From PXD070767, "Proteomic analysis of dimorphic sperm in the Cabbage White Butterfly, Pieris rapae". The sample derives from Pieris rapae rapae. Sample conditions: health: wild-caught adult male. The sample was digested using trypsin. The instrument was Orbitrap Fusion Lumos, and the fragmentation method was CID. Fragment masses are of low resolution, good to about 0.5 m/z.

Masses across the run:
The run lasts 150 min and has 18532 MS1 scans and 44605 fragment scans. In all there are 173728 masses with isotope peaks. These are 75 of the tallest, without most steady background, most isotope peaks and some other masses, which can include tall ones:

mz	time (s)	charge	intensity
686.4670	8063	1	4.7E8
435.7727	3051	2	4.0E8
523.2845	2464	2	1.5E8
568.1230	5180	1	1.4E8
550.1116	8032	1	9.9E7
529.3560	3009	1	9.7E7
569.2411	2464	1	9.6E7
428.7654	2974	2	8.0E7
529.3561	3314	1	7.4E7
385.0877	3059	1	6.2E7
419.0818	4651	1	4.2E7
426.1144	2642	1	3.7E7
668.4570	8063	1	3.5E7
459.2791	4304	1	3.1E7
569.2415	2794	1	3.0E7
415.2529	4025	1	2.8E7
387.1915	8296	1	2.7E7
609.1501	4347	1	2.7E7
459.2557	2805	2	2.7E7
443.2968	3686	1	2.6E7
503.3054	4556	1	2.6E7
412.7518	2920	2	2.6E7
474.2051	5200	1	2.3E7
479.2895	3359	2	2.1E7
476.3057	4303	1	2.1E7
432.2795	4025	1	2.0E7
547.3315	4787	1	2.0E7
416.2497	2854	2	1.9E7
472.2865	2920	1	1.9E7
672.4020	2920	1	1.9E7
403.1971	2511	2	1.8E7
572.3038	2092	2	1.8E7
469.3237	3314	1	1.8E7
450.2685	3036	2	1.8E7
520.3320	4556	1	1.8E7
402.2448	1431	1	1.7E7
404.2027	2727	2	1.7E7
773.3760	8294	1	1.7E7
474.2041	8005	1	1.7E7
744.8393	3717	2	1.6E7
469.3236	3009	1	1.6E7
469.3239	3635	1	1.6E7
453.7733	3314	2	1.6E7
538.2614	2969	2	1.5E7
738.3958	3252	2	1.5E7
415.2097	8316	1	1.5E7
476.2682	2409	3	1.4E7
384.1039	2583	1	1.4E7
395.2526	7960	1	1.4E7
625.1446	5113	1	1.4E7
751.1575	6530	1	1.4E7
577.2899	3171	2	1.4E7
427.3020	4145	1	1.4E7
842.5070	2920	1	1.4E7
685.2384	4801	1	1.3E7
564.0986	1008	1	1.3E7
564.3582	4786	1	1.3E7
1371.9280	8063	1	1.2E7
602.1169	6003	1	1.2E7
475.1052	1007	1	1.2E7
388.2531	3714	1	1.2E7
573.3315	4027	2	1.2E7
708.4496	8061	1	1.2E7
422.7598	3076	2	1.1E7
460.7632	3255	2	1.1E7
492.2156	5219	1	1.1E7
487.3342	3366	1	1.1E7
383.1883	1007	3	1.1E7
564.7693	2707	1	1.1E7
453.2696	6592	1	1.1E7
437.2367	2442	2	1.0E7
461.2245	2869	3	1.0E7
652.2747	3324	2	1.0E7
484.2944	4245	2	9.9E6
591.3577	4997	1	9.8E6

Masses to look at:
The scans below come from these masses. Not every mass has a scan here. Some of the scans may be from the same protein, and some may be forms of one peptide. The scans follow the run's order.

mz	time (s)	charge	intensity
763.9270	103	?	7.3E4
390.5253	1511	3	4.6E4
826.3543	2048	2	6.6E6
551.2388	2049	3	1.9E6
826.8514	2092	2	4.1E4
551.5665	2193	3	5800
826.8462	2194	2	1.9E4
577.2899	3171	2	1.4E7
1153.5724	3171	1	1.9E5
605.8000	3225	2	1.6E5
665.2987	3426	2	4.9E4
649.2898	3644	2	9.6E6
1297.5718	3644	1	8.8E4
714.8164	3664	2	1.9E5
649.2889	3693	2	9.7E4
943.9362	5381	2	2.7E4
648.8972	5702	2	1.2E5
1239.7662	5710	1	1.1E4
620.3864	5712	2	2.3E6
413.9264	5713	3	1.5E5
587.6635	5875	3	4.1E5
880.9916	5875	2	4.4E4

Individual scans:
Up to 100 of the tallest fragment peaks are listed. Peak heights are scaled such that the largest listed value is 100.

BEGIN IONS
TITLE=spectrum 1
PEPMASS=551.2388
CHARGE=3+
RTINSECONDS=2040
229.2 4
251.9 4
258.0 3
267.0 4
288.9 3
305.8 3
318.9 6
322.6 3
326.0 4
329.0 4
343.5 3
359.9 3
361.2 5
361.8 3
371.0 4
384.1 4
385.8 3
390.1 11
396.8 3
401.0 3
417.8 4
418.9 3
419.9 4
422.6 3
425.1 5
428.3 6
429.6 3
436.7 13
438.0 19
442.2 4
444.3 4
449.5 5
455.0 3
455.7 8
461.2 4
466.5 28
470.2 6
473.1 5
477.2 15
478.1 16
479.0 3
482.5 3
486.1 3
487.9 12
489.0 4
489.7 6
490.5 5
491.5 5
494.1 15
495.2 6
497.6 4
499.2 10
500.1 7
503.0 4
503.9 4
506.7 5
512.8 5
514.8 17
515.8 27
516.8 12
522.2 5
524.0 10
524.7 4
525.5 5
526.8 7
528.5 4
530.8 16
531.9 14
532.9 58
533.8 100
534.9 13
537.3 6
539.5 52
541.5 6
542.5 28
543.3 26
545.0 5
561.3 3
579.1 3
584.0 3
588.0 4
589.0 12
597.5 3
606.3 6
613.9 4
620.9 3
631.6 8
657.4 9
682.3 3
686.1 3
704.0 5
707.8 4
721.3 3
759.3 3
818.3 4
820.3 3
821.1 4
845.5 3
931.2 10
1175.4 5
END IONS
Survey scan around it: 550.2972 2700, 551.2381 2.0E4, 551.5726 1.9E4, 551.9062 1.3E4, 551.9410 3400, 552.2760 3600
Assignment: TTQENEDLDESTNR, 0.99
Protein: Uncharacterized protein (PIBRA_LOCUS13185, A0A9P0TSA3, Pieris brassicae)
Fragment annotation:
- 390.1: y3 +TNR
- 477.2: y4 +S
- 606.3: y5 +E
- 721.3: y6 +D
- 539.5: y9²⁺ +EDL
- 818.3: b7
- 931.2: b8 +L
- 524.0: b9²⁺ +D
- 631.6: b11²⁺ +ES
- 530.8: y9-H2O²⁺
- 514.8: b9-H2O²⁺
- 466.5: b8²⁺ or y8-H2O²⁺

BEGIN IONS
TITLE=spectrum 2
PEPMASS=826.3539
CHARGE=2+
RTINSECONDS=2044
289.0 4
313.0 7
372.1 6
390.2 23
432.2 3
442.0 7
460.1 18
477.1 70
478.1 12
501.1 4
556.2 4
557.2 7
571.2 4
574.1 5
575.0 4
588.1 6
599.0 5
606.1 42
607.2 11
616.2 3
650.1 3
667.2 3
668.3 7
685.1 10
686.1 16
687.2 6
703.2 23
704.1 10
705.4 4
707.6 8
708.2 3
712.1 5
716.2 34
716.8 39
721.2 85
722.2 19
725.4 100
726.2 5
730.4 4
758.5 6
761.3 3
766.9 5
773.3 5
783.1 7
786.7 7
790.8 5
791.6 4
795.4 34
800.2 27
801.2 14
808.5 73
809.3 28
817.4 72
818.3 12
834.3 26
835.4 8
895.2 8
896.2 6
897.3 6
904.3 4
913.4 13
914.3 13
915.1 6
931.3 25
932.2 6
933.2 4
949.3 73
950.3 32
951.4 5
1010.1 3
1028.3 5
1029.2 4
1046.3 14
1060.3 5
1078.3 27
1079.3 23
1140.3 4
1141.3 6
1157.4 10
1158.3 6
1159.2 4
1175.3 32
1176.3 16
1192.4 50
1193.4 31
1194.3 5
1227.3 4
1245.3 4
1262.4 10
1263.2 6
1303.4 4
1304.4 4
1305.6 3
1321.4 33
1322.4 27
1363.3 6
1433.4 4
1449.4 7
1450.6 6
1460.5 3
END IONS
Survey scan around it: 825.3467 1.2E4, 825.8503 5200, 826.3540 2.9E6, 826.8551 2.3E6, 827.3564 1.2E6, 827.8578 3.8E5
Same neutral mass as scan 1, in a different charge state and at about the same time. Recurring here: that scan's b8, y3, y4, y5 and y6.
Assignment: TTQENEDLDESTNR, 0.99
Protein: Uncharacterized protein (PIBRA_LOCUS13185, A0A9P0TSA3, Pieris brassicae)
Fragment annotation:
- 289.0: y2 +NR
- 390.2: y3 +T
- 477.1: y4 +S
- 606.1: y5 +E
- 721.2: y6 +D
- 834.3: y7 +L
- 949.3: y8 +D
- 1078.3: y9 +E
- 1192.4: y10 +N
- 1321.4: y11 +E
- 725.4: y12²⁺ +Q
- 460.1: b4
- 574.1: b5 +N
- 703.2: b6 +E
- 931.3: b8 +DL
- 1046.3: b9 +D
- 1175.3: b10 +E
- 1262.4: b11 +S
- 1363.3: b12 +T
- 372.1: y3-H2O
- 1060.3: y9-H2O
- 1303.4: y11-H2O
- 1304.4: y11-NH3
- 313.0: b3-H2O
- 442.0: b4-H2O
- 556.2: b5-H2O
- 557.2: b5-NH3
- 685.1: b6-H2O
- 686.1: b6-NH3
- 800.2: b7-H2O
- 913.4: b8-H2O
- 1028.3: b9-H2O
- 1157.4: b10-H2O
- 1245.3: b11-NH3
- 1460.5: b13-NH3
- 432.2: a4
- 817.4: prec-H2O²⁺
- 478.1: y4 13C
- 607.2: y5 13C
- 687.2: b6-NH3 13C
- 704.1: b6 13C
- 722.2: y6 13C
- 835.4: y7 13C
- 950.3: y8 13C
- 1079.3: y9 13C
- 1176.3: b10 13C
- 1193.4: y10 13C
- 1263.2: b11 13C
- 1305.6: y11-NH3 13C
- 1322.4: y11 13C

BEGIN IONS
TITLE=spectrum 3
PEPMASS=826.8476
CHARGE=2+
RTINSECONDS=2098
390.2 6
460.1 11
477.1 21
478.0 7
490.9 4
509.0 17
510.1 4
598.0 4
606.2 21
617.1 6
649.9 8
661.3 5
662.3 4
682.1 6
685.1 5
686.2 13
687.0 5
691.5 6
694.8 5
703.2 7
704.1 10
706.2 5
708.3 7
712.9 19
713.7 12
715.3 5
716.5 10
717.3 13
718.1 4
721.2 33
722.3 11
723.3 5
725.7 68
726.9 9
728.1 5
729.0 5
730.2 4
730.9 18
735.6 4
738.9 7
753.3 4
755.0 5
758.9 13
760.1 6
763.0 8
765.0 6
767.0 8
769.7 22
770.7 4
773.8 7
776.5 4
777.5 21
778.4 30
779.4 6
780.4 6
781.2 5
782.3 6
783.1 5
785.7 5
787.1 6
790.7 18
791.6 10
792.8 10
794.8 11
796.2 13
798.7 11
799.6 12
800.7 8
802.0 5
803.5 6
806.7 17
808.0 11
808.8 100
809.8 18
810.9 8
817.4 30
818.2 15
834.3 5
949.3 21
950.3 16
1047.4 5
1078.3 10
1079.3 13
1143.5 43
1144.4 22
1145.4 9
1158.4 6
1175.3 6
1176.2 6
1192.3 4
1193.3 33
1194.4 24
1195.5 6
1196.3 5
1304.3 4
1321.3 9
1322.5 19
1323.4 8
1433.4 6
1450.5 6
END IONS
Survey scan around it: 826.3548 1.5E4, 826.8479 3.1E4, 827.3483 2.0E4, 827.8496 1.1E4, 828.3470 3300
Against scan 1, the neutral mass is about 0.99 Da heavier. The peaks in common include that scan's y3, y4, y5 and y6.
Assignment: TTQEN[+0.9840]EDLDESTNR, 0.70; TTQ[+0.9840]ENEDLDESTNR, 0.05
Localization is not certain.
Protein: Uncharacterized protein (PIBRA_LOCUS13185, A0A9P0TSA3, Pieris brassicae), if the peptide is right
Fragment annotation, assuming the first:
- 390.2: y3 +TNR
- 477.1: y4 +S
- 606.2: y5 +E
- 721.2: y6 +D
- 834.3: y7 +L
- 949.3: y8 +D
- 1078.3: y9 +E
- 1193.3: y10 +N[+0.9840]
- 1322.5: y11 +E
- 725.7: y12²⁺ +Q
- 460.1: b4
- 704.1: b6 +N[+0.9840]E
- 1047.4: b9 +DLD
- 703.2: y6-H2O
- 1175.3: y10-H2O
- 1433.4: y12-NH3
- 686.2: b6-H2O
- 1158.4: b10-H2O
- 478.0: y4 13C
- 687.0: b6-H2O 13C
- 722.3: y6 13C
- 950.3: y8 13C
- 1194.4: y10 13C
- 1323.4: y11 13C

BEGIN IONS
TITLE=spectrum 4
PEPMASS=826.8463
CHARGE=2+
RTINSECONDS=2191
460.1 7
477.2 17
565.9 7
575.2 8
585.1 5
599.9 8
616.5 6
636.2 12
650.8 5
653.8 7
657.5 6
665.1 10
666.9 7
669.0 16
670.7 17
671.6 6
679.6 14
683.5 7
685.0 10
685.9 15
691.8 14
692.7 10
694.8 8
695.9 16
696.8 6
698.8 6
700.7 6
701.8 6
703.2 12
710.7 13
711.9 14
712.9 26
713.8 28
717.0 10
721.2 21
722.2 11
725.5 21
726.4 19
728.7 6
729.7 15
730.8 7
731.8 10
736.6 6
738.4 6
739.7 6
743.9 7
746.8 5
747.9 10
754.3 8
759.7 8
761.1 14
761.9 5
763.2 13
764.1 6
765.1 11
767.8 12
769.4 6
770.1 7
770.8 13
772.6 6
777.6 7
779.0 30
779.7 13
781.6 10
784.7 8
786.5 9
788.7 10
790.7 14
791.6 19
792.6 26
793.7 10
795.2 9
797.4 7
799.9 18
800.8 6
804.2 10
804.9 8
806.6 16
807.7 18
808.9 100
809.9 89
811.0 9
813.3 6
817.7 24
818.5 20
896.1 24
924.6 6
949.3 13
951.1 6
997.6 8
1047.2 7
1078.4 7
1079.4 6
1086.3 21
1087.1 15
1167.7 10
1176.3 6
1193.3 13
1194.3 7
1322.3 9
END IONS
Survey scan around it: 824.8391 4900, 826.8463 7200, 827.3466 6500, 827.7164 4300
Compared with scan 2, this peptide measures about 0.98 Da heavier. Shared peaks include that scan's y4, y6, y8 and y9.
Assignment: TTQEN[+0.9840]EDLDESTNR, 0.85
Protein: Uncharacterized protein (PIBRA_LOCUS13185, A0A9P0TSA3, Pieris brassicae)
Fragment annotation:
- 477.2: y4
- 721.2: y6 +DE
- 949.3: y8 +DL
- 1078.4: y9 +E
- 1193.3: y10 +N[+0.9840]
- 575.2: b5
- 722.2: y6 13C
- 1079.4: y9 13C
- 1194.3: y10 13C

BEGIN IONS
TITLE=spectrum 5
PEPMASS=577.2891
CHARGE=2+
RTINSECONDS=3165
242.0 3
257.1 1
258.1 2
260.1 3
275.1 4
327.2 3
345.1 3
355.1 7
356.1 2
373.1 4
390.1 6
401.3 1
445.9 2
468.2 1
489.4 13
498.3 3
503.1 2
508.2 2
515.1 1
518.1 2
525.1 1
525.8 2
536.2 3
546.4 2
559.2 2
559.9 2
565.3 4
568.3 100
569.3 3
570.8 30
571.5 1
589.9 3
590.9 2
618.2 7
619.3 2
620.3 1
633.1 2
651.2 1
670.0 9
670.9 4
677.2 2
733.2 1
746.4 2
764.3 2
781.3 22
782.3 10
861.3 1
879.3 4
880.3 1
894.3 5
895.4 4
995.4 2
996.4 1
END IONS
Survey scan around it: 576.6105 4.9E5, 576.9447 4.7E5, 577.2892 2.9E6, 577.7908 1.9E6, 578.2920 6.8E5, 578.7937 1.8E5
Assignment: TGTIYDLDQK, 0.99
Protein: a variant or close relative of Uncharacterized protein (PIBRA_LOCUS13185, A0A9P0TSA3, Pieris brassicae)
Fragment annotation:
- 275.1: y2 +QK
- 390.1: y3 +D
- 618.2: y5 +DL
- 781.3: y6 +Y
- 894.3: y7 +I
- 995.4: y8 +T
- 498.3: y8²⁺
- 260.1: b3 +TGT
- 536.2: b5 +IY
- 651.2: b6 +D
- 764.3: b7 +L
- 879.3: b8 +D
- 489.4: y8-H2O²⁺
- 242.0: b3-H2O
- 355.1: b4-H2O
- 518.1: b5-H2O
- 345.1: a4
- 568.3: prec-H2O²⁺
- 619.3: y5 13C
- 782.3: y6 13C
- 880.3: b8 13C
- 996.4: y8 13C

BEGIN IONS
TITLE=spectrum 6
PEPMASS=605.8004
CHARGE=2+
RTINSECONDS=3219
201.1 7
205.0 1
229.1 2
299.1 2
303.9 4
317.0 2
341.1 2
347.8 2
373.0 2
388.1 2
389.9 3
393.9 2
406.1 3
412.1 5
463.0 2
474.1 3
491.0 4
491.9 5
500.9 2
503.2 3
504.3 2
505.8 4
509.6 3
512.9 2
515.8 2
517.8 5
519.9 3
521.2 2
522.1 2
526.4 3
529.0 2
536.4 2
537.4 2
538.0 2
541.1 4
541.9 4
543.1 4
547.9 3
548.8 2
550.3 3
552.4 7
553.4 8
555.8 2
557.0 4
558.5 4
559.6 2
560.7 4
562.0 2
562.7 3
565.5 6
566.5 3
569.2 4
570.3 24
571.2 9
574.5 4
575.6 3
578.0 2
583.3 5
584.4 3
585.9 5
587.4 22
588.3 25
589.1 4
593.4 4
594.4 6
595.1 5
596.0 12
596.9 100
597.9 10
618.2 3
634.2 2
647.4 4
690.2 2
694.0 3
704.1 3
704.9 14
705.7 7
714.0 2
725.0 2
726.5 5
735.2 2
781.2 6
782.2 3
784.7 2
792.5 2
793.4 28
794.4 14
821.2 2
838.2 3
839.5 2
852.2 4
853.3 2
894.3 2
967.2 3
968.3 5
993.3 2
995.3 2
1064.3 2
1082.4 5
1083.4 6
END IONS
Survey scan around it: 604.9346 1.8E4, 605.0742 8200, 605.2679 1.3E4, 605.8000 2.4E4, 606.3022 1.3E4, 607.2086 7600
Assignment: [+57.0215]-TGTIYDLDQK, 0.70
Protein: a variant or close relative of Uncharacterized protein (PIBRA_LOCUS13185, A0A9P0TSA3, Pieris brassicae), if the peptide is right
Fragment annotation:
- 503.2: y4
- 593.4: b5
- 412.1: b4-H2O
- 793.4: a7
- 596.9: prec-H2O²⁺

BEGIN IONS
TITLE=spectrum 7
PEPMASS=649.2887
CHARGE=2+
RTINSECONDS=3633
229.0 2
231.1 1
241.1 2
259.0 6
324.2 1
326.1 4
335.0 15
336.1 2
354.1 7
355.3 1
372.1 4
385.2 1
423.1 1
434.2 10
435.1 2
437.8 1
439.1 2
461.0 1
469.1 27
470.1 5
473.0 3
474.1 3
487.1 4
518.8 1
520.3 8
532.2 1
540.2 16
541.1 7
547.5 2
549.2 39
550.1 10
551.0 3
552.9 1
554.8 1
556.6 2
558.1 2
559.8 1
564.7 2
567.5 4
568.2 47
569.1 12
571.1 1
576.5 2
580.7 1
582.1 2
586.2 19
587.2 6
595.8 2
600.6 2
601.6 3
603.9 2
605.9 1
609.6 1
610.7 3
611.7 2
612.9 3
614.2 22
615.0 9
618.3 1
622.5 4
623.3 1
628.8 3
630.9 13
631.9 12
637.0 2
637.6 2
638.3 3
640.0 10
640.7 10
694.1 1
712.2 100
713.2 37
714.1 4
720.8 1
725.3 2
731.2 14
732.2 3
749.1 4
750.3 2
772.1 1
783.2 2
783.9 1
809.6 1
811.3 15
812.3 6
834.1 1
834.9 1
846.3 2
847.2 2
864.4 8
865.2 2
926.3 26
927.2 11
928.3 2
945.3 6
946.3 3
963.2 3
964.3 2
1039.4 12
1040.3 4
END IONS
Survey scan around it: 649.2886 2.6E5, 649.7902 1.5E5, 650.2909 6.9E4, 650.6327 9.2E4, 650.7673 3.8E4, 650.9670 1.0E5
Assignment: EEIDVYDVC[+57.0215]R, 0.99
Protein: Uncharacterized protein (PIBRA_LOCUS13185, A0A9P0TSA3, Pieris brassicae)
Fragment annotation:
- 335.0: y2 +C[+57.0215]R
- 434.2: y3 +V
- 549.2: y4 +D
- 712.2: y5 +Y
- 811.3: y6 +V
- 926.3: y7 +D
- 1039.4: y8 +I
- 520.3: y8²⁺
- 259.0: b2 +EE
- 372.1: b3 +I
- 487.1: b4 +D
- 586.2: b5 +V
- 749.1: b6 +Y
- 963.2: b8 +DV
- 354.1: b3-H2O
- 469.1: b4-H2O
- 568.2: b5-H2O
- 731.2: b6-H2O
- 945.3: b8-H2O
- 355.3: b3-H2O 13C
- 435.1: y3 13C
- 550.1: y4 13C
- 569.1: b5-H2O 13C
- 587.2: b5 13C
- 713.2: y5 13C
- 732.2: b6-H2O 13C
- 812.3: y6 13C
- 927.2: y7 13C
- 946.3: b8-H2O 13C
- 964.3: b8 13C
- 1040.3: y8 13C

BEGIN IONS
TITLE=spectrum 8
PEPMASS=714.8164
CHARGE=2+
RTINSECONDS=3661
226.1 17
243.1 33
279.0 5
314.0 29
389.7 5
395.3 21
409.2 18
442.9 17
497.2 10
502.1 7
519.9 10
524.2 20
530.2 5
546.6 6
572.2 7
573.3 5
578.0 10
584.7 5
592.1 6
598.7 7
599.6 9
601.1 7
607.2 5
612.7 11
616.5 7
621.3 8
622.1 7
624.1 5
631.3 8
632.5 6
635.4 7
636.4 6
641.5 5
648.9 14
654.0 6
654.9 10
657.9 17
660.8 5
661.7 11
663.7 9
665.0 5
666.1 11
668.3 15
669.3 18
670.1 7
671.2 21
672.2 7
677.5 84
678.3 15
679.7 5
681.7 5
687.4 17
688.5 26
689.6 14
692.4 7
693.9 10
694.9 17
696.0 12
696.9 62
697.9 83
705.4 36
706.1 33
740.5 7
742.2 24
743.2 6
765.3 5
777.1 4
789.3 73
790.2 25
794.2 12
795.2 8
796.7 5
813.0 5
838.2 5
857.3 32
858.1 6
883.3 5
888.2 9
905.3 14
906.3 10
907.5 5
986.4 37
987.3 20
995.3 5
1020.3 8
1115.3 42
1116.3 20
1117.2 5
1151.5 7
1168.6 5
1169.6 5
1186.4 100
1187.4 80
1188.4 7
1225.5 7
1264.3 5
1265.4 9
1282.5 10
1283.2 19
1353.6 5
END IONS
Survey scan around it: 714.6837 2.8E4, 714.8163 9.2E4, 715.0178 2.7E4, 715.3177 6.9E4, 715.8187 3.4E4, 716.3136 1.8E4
Assignment: NQAEEDAFDYVK, 0.99
Protein: Amino acid transporter transmembrane domain-containing protein (PIBRA_LOCUS13189, A0A9P0TXR1, Pieris brassicae)
Fragment annotation:
- 409.2: y3 +YVK
- 524.2: y4 +D
- 671.2: y5 +F
- 742.2: y6 +A
- 857.3: y7 +D
- 986.4: y8 +E
- 1115.3: y9 +E
- 1186.4: y10 +A
- 657.9: y11²⁺ +Q
- 243.1: b2 +NQ
- 314.0: b3 +A
- 572.2: b5 +EE
- 905.3: b8 +DAF
- 1020.3: b9 +D
- 1282.5: b11 +YV
- 226.1: b2-NH3
- 888.2: b8-NH3
- 1265.4: b11-NH3
- 705.4: prec-H2O²⁺
- 672.2: y5 13C
- 743.2: y6 13C
- 858.1: y7 13C
- 906.3: b8 13C
- 987.3: y8 13C
- 1116.3: y9 13C
- 1187.4: y10 13C

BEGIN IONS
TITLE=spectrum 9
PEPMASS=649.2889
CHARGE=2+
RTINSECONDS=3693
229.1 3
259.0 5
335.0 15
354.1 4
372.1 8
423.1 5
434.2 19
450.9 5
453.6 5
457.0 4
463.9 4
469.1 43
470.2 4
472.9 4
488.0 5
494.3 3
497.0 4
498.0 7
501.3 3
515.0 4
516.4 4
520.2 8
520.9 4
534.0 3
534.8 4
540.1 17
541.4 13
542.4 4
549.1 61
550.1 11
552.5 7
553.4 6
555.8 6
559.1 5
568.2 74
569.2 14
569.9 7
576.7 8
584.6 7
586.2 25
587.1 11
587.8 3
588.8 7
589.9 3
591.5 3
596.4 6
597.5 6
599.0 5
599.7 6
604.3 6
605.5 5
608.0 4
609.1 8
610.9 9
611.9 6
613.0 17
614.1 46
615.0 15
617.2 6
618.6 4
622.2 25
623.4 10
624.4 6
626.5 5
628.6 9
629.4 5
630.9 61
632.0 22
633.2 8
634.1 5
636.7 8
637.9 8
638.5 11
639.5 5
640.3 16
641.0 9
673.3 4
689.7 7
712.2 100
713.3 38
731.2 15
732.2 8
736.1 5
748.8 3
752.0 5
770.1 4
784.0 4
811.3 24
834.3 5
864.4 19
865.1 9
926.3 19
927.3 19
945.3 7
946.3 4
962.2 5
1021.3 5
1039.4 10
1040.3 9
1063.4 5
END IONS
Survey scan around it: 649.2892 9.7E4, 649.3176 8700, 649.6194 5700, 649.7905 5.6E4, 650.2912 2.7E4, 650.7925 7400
The same precursor as scan 7. Recurring here: that scan's y2, y3, y4, y5, y6, y7, y8 and y8²⁺.
Assignment: EEIDVYDVC[+57.0215]R, 0.99
Protein: Uncharacterized protein (PIBRA_LOCUS13185, A0A9P0TSA3, Pieris brassicae)
Fragment annotation:
- 335.0: y2 +C[+57.0215]R
- 434.2: y3 +V
- 549.1: y4 +D
- 712.2: y5 +Y
- 811.3: y6 +V
- 926.3: y7 +D
- 1039.4: y8 +I
- 520.2: y8²⁺
- 259.0: b2 +EE
- 372.1: b3 +I
- 586.2: b5 +DV
- 864.4: b7 +YD
- 354.1: b3-H2O
- 469.1: b4-H2O
- 568.2: b5-H2O
- 731.2: b6-H2O
- 945.3: b8-H2O
- 640.3: prec-H2O²⁺
- 470.2: b4-H2O 13C
- 550.1: y4 13C
- 569.2: b5-H2O 13C
- 587.1: b5 13C
- 713.3: y5 13C
- 732.2: b6-H2O 13C
- 946.3: b8-H2O 13C

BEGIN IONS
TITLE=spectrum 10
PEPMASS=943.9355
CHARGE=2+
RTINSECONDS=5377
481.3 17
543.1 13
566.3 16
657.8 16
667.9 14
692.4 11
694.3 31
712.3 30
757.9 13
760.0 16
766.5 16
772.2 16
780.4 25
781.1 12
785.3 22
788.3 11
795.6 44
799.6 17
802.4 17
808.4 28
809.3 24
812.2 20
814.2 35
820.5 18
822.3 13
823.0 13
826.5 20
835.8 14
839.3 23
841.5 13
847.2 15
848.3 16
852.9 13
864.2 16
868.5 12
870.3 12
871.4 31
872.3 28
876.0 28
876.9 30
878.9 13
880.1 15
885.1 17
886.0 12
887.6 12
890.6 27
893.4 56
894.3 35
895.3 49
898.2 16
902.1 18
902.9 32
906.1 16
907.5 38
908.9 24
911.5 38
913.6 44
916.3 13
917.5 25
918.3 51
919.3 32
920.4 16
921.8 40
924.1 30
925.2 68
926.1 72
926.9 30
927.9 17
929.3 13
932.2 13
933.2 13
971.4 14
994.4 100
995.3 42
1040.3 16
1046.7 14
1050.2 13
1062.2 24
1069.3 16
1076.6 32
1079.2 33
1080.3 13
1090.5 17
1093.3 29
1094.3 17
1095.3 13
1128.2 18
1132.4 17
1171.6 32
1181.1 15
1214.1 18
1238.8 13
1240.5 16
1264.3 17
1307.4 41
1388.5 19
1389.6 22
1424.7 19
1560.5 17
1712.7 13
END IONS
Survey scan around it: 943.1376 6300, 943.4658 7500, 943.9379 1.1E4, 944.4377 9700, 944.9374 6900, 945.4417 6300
Assignment: LNVC[+57.0215]C[+57.0215]FVWNQYEVR, 0.99
Protein: Uncharacterized protein (PIBRA_LOCUS3501, A0A9P0T423, Pieris brassicae)
Fragment annotation:
- 566.3: y4
- 694.3: y5 +Q
- 808.4: y6 +N
- 994.4: y7 +W
- 1093.3: y8 +V
- 1240.5: y9 +F
- 1560.5: y11 +C[+57.0215]C[+57.0215]
- 781.1: y11²⁺
- 887.6: y13²⁺ +NV
- 893.4: b7
- 1079.2: b8 +W
- 1712.7: b13
- 894.3: b7 13C
- 995.3: y7 13C
- 1080.3: b8 13C
- 1094.3: y8 13C

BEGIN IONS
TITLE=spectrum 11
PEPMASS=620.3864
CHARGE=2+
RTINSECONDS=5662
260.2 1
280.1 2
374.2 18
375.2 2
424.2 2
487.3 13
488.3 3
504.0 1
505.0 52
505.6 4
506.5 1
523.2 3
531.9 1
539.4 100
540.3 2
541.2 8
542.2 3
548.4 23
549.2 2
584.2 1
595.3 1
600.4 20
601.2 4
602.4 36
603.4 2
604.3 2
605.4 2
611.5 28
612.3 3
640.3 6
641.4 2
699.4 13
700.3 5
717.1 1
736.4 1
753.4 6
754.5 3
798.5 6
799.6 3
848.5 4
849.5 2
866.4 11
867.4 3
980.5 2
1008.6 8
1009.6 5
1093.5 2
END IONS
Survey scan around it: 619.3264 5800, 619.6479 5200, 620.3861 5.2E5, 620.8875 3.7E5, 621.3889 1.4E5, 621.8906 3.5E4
Assignment: GSSPIVVLLNLK, 0.99
Protein: Uncharacterized protein (PIBRA_LOCUS13185, A0A9P0TSA3, Pieris brassicae)
Fragment annotation:
- 374.2: y3 +NLK
- 487.3: y4 +L
- 600.4: y5 +L
- 699.4: y6 +V
- 798.5: y7 +V
- 1008.6: y9 +PI
- 505.0: y9²⁺
- 548.4: y10²⁺ +S
- 541.2: b6
- 640.3: b7 +V
- 753.4: b8 +L
- 866.4: b9 +L
- 980.5: b10 +N
- 539.4: y10-H2O²⁺
- 424.2: b5-H2O
- 523.2: b6-H2O
- 848.5: b9-H2O
- 611.5: prec-H2O²⁺
- 375.2: y3 13C
- 488.3: y4 13C
- 542.2: b6 13C
- 601.2: y5 13C
- 641.4: b7 13C
- 700.3: y6 13C
- 754.5: b8 13C
- 799.6: y7 13C
- 867.4: b9 13C
- 1009.6: y9 13C

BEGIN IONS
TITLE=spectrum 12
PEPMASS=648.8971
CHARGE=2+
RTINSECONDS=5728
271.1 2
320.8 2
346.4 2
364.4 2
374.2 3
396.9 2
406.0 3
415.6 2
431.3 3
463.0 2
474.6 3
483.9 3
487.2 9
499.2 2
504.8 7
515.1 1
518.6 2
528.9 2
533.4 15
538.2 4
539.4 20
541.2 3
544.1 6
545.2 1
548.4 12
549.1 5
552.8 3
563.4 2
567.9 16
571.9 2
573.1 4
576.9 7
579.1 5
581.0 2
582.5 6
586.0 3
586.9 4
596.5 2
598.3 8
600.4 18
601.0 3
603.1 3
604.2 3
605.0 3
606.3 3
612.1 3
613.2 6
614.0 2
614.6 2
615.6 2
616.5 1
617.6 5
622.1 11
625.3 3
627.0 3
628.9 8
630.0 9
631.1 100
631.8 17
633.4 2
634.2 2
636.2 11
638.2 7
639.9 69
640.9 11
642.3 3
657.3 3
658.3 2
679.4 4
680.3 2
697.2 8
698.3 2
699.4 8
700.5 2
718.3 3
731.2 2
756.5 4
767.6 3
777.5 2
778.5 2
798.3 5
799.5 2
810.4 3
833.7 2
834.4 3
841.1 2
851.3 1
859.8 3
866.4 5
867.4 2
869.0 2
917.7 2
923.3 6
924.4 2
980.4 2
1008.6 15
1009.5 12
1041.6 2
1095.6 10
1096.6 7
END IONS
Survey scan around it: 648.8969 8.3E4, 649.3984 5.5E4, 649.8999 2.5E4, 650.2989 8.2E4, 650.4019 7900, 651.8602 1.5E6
Against scan 11, this peptide measures about 57.02 Da heavier. Recurring here: scan 11's y3, y4, y5, y6, y9 and y10²⁺. Moved by the same mass: that scan's b6 to 598.3, b7 to 697.2, b8 to 810.4.
Assignment: [+57.0215]-GSSPIVVLLNLK, 0.70
Protein: Uncharacterized protein (PIBRA_LOCUS13185, A0A9P0TSA3, Pieris brassicae), if the peptide is right
Fragment annotation:
- 374.2: y3 +NLK
- 487.2: y4 +L
- 600.4: y5 +L
- 699.4: y6 +V
- 1008.6: y9 +PIV
- 1095.6: y10 +S
- 548.4: y10²⁺
- 598.3: b6
- 697.2: b7 +V
- 810.4: b8 +L
- 539.4: y10-H2O²⁺
- 679.4: b7-H2O
- 639.9: prec-H2O²⁺
- 698.3: b7 13C
- 700.5: y6 13C
- 1009.5: y9 13C
- 1096.6: y10 13C

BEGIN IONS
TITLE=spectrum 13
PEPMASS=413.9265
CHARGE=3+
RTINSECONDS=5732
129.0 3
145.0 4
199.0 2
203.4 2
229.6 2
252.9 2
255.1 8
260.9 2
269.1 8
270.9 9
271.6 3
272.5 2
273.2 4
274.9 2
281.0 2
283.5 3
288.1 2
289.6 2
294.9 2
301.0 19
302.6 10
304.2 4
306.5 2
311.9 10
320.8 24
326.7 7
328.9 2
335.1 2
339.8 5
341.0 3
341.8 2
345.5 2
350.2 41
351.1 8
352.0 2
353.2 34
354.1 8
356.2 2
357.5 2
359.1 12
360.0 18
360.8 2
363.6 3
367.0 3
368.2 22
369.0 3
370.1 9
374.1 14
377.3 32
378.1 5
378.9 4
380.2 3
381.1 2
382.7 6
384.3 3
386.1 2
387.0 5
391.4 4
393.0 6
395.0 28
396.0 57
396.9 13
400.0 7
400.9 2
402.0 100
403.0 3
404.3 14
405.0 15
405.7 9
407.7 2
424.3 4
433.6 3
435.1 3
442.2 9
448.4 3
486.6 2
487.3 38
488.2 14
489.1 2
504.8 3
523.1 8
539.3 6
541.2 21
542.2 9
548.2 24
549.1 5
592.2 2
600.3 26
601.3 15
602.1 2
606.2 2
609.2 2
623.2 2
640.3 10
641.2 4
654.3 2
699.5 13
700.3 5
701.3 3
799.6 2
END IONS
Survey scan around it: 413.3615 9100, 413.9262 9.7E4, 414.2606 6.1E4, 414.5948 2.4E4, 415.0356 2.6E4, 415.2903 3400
The same neutral mass as scan 11, in a different charge state. Recurring here: that scan's b6, b7, y3, y4, y5, y6, y9²⁺ and y10²⁺.
Assignment: GSSPIVVLLNLK, 0.99
Protein: Uncharacterized protein (PIBRA_LOCUS13185, A0A9P0TSA3, Pieris brassicae)
Fragment annotation:
- 374.1: y3 +NLK
- 487.3: y4 +L
- 600.3: y5 +L
- 699.5: y6 +V
- 350.2: y6²⁺
- 504.8: y9²⁺ +PIV
- 548.2: y10²⁺ +S
- 145.0: b2 +GS
- 442.2: b5 +SPI
- 541.2: b6 +V
- 640.3: b7 +V
- 320.8: b7²⁺
- 377.3: b8²⁺ +L
- 129.0: y1-H2O
- 368.2: b8-H2O²⁺
- 488.2: y4 13C
- 542.2: b6 13C
- 641.2: b7 13C
- 700.3: y6 13C

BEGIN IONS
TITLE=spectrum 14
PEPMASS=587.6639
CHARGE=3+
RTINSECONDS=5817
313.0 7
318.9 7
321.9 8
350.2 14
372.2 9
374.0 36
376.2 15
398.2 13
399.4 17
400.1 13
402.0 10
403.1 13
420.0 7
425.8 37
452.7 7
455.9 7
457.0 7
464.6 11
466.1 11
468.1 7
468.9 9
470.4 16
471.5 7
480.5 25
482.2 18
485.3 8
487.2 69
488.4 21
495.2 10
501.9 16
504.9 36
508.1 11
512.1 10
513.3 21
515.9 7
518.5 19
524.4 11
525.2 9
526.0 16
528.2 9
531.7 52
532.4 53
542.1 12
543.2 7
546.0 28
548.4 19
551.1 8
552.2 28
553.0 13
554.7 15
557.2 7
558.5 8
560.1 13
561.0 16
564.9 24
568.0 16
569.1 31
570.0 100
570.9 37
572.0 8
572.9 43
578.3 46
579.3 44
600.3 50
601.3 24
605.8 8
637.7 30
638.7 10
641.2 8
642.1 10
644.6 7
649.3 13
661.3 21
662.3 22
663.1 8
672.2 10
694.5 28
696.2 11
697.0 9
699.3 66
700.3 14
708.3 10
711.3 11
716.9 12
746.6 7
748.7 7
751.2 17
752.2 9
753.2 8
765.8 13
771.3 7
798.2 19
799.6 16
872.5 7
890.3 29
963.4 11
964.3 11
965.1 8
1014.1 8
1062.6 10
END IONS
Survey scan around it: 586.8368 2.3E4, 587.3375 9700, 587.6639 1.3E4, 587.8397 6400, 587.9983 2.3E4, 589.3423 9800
Against scan 11, this peptide measures about 521.21 Da heavier. The peaks in common include scan 11's y3, y4, y5, y6, y9²⁺ and y10²⁺.
Assignment: DDYKGSSPIVVLLNLK, 0.99
Protein: Uncharacterized protein (PIBRA_LOCUS13185, A0A9P0TSA3, Pieris brassicae)
Fragment annotation:
- 374.0: y3 +NLK
- 487.2: y4 +L
- 600.3: y5 +L
- 699.3: y6 +V
- 504.9: y9²⁺ +PIV
- 548.4: y10²⁺ +S
- 765.8: y14²⁺
- 425.8: b8²⁺
- 963.4: b9 +I
- 482.2: b9²⁺
- 531.7: b10²⁺ +V
- 637.7: b12²⁺ +VL
- 694.5: b13²⁺ +L
- 751.2: b14²⁺ +N
- 551.1: a5
- 601.3: y5 13C
- 700.3: y6 13C

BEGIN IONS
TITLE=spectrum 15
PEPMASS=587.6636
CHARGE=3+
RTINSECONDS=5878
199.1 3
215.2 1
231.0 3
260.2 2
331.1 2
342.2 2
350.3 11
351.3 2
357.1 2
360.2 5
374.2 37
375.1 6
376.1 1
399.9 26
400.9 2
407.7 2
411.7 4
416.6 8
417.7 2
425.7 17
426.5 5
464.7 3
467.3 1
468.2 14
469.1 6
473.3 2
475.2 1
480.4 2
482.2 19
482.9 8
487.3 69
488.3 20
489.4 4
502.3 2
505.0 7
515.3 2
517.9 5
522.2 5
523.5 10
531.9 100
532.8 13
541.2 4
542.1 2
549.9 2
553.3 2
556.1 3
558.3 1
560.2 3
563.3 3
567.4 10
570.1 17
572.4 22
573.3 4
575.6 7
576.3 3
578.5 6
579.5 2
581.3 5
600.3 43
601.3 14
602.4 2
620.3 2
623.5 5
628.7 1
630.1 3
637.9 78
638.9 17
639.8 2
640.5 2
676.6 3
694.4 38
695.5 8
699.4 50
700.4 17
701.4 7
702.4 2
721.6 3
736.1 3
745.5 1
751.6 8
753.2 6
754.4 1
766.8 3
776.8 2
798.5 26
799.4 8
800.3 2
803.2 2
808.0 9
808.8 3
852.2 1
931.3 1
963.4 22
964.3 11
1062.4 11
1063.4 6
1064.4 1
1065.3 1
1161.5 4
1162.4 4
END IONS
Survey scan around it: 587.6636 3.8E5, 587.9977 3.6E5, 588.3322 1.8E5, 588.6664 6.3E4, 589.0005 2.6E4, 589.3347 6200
Same precursor as scan 14. Shared peaks include scan 14's b10²⁺, b12²⁺, b13²⁺, b14²⁺, y3, y4, y5 and y6.
Assignment: DDYKGSSPIVVLLNLK, 0.99
Protein: Uncharacterized protein (PIBRA_LOCUS13185, A0A9P0TSA3, Pieris brassicae)
Fragment annotation:
- 374.2: y3 +NLK
- 487.3: y4 +L
- 600.3: y5 +L
- 699.4: y6 +V
- 350.3: y6²⁺
- 798.5: y7 +V
- 399.9: y7²⁺
- 620.3: y12²⁺
- 231.0: b2 +DD
- 522.2: b4 +YK
- 753.2: b7 +GSS
- 425.7: b8²⁺ +P
- 963.4: b9 +I
- 482.2: b9²⁺
- 1062.4: b10 +V
- 531.9: b10²⁺
- 1161.5: b11 +V
- 581.3: b11²⁺
- 637.9: b12²⁺ +L
- 694.4: b13²⁺ +L
- 751.6: b14²⁺ +N
- 808.0: b15²⁺ +L
- 357.1: y3-NH3
- 572.4: b11-H2O²⁺
- 375.1: y3 13C
- 488.3: y4 13C
- 601.3: y5 13C
- 700.4: y6 13C
- 799.4: y7 13C
- 964.3: b9 13C
- 1063.4: b10 13C

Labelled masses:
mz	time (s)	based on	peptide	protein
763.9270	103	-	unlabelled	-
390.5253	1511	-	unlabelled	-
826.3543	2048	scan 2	TTQENEDLDESTNR	Uncharacterized protein (A0A9P0TSA3)
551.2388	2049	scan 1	TTQENEDLDESTNR	Uncharacterized protein (A0A9P0TSA3)
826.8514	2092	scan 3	TTQEN[+0.9840]EDLDESTNR (uncertain)	Uncharacterized protein (A0A9P0TSA3), if the peptide is right
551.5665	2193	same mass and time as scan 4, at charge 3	TTQEN[+0.9840]EDLDESTNR	Uncharacterized protein (A0A9P0TSA3)
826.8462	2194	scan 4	TTQEN[+0.9840]EDLDESTNR	Uncharacterized protein (A0A9P0TSA3)
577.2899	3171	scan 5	TGTIYDLDQK	a variant or close relative of Uncharacterized protein (A0A9P0TSA3)
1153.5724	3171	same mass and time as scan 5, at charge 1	TGTIYDLDQK	a variant or close relative of Uncharacterized protein (A0A9P0TSA3)
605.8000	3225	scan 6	[+57.0215]-TGTIYDLDQK (uncertain)	a variant or close relative of Uncharacterized protein (A0A9P0TSA3), if the peptide is right
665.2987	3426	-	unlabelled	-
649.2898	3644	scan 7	EEIDVYDVC[+57.0215]R	Uncharacterized protein (A0A9P0TSA3)
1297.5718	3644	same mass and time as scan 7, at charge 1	EEIDVYDVC[+57.0215]R	Uncharacterized protein (A0A9P0TSA3)
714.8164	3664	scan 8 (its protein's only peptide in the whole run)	NQAEEDAFDYVK	Amino acid transporter transmembrane domain-containing protein (A0A9P0TXR1) (rests on one peptide)
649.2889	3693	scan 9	EEIDVYDVC[+57.0215]R	Uncharacterized protein (A0A9P0TSA3)
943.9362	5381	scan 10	LNVC[+57.0215]C[+57.0215]FVWNQYEVR	Uncharacterized protein (A0A9P0T423)
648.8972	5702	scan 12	[+57.0215]-GSSPIVVLLNLK (uncertain)	Uncharacterized protein (A0A9P0TSA3), if the peptide is right
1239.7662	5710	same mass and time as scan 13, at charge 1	GSSPIVVLLNLK	Uncharacterized protein (A0A9P0TSA3)
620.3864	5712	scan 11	GSSPIVVLLNLK	Uncharacterized protein (A0A9P0TSA3)
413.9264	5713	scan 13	GSSPIVVLLNLK	Uncharacterized protein (A0A9P0TSA3)
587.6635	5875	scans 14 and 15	DDYKGSSPIVVLLNLK	Uncharacterized protein (A0A9P0TSA3)
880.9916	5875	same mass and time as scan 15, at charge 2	DDYKGSSPIVVLLNLK	Uncharacterized protein (A0A9P0TSA3)

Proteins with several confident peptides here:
- Scans 1, 2, 4, 5, 7, 9, 11, 13, 14 and 15: 5 peptides of Uncharacterized protein (PIBRA_LOCUS13185, A0A9P0TSA3, Pieris brassicae) or of its close relatives. Scans 3, 6 and 12 may belong here too.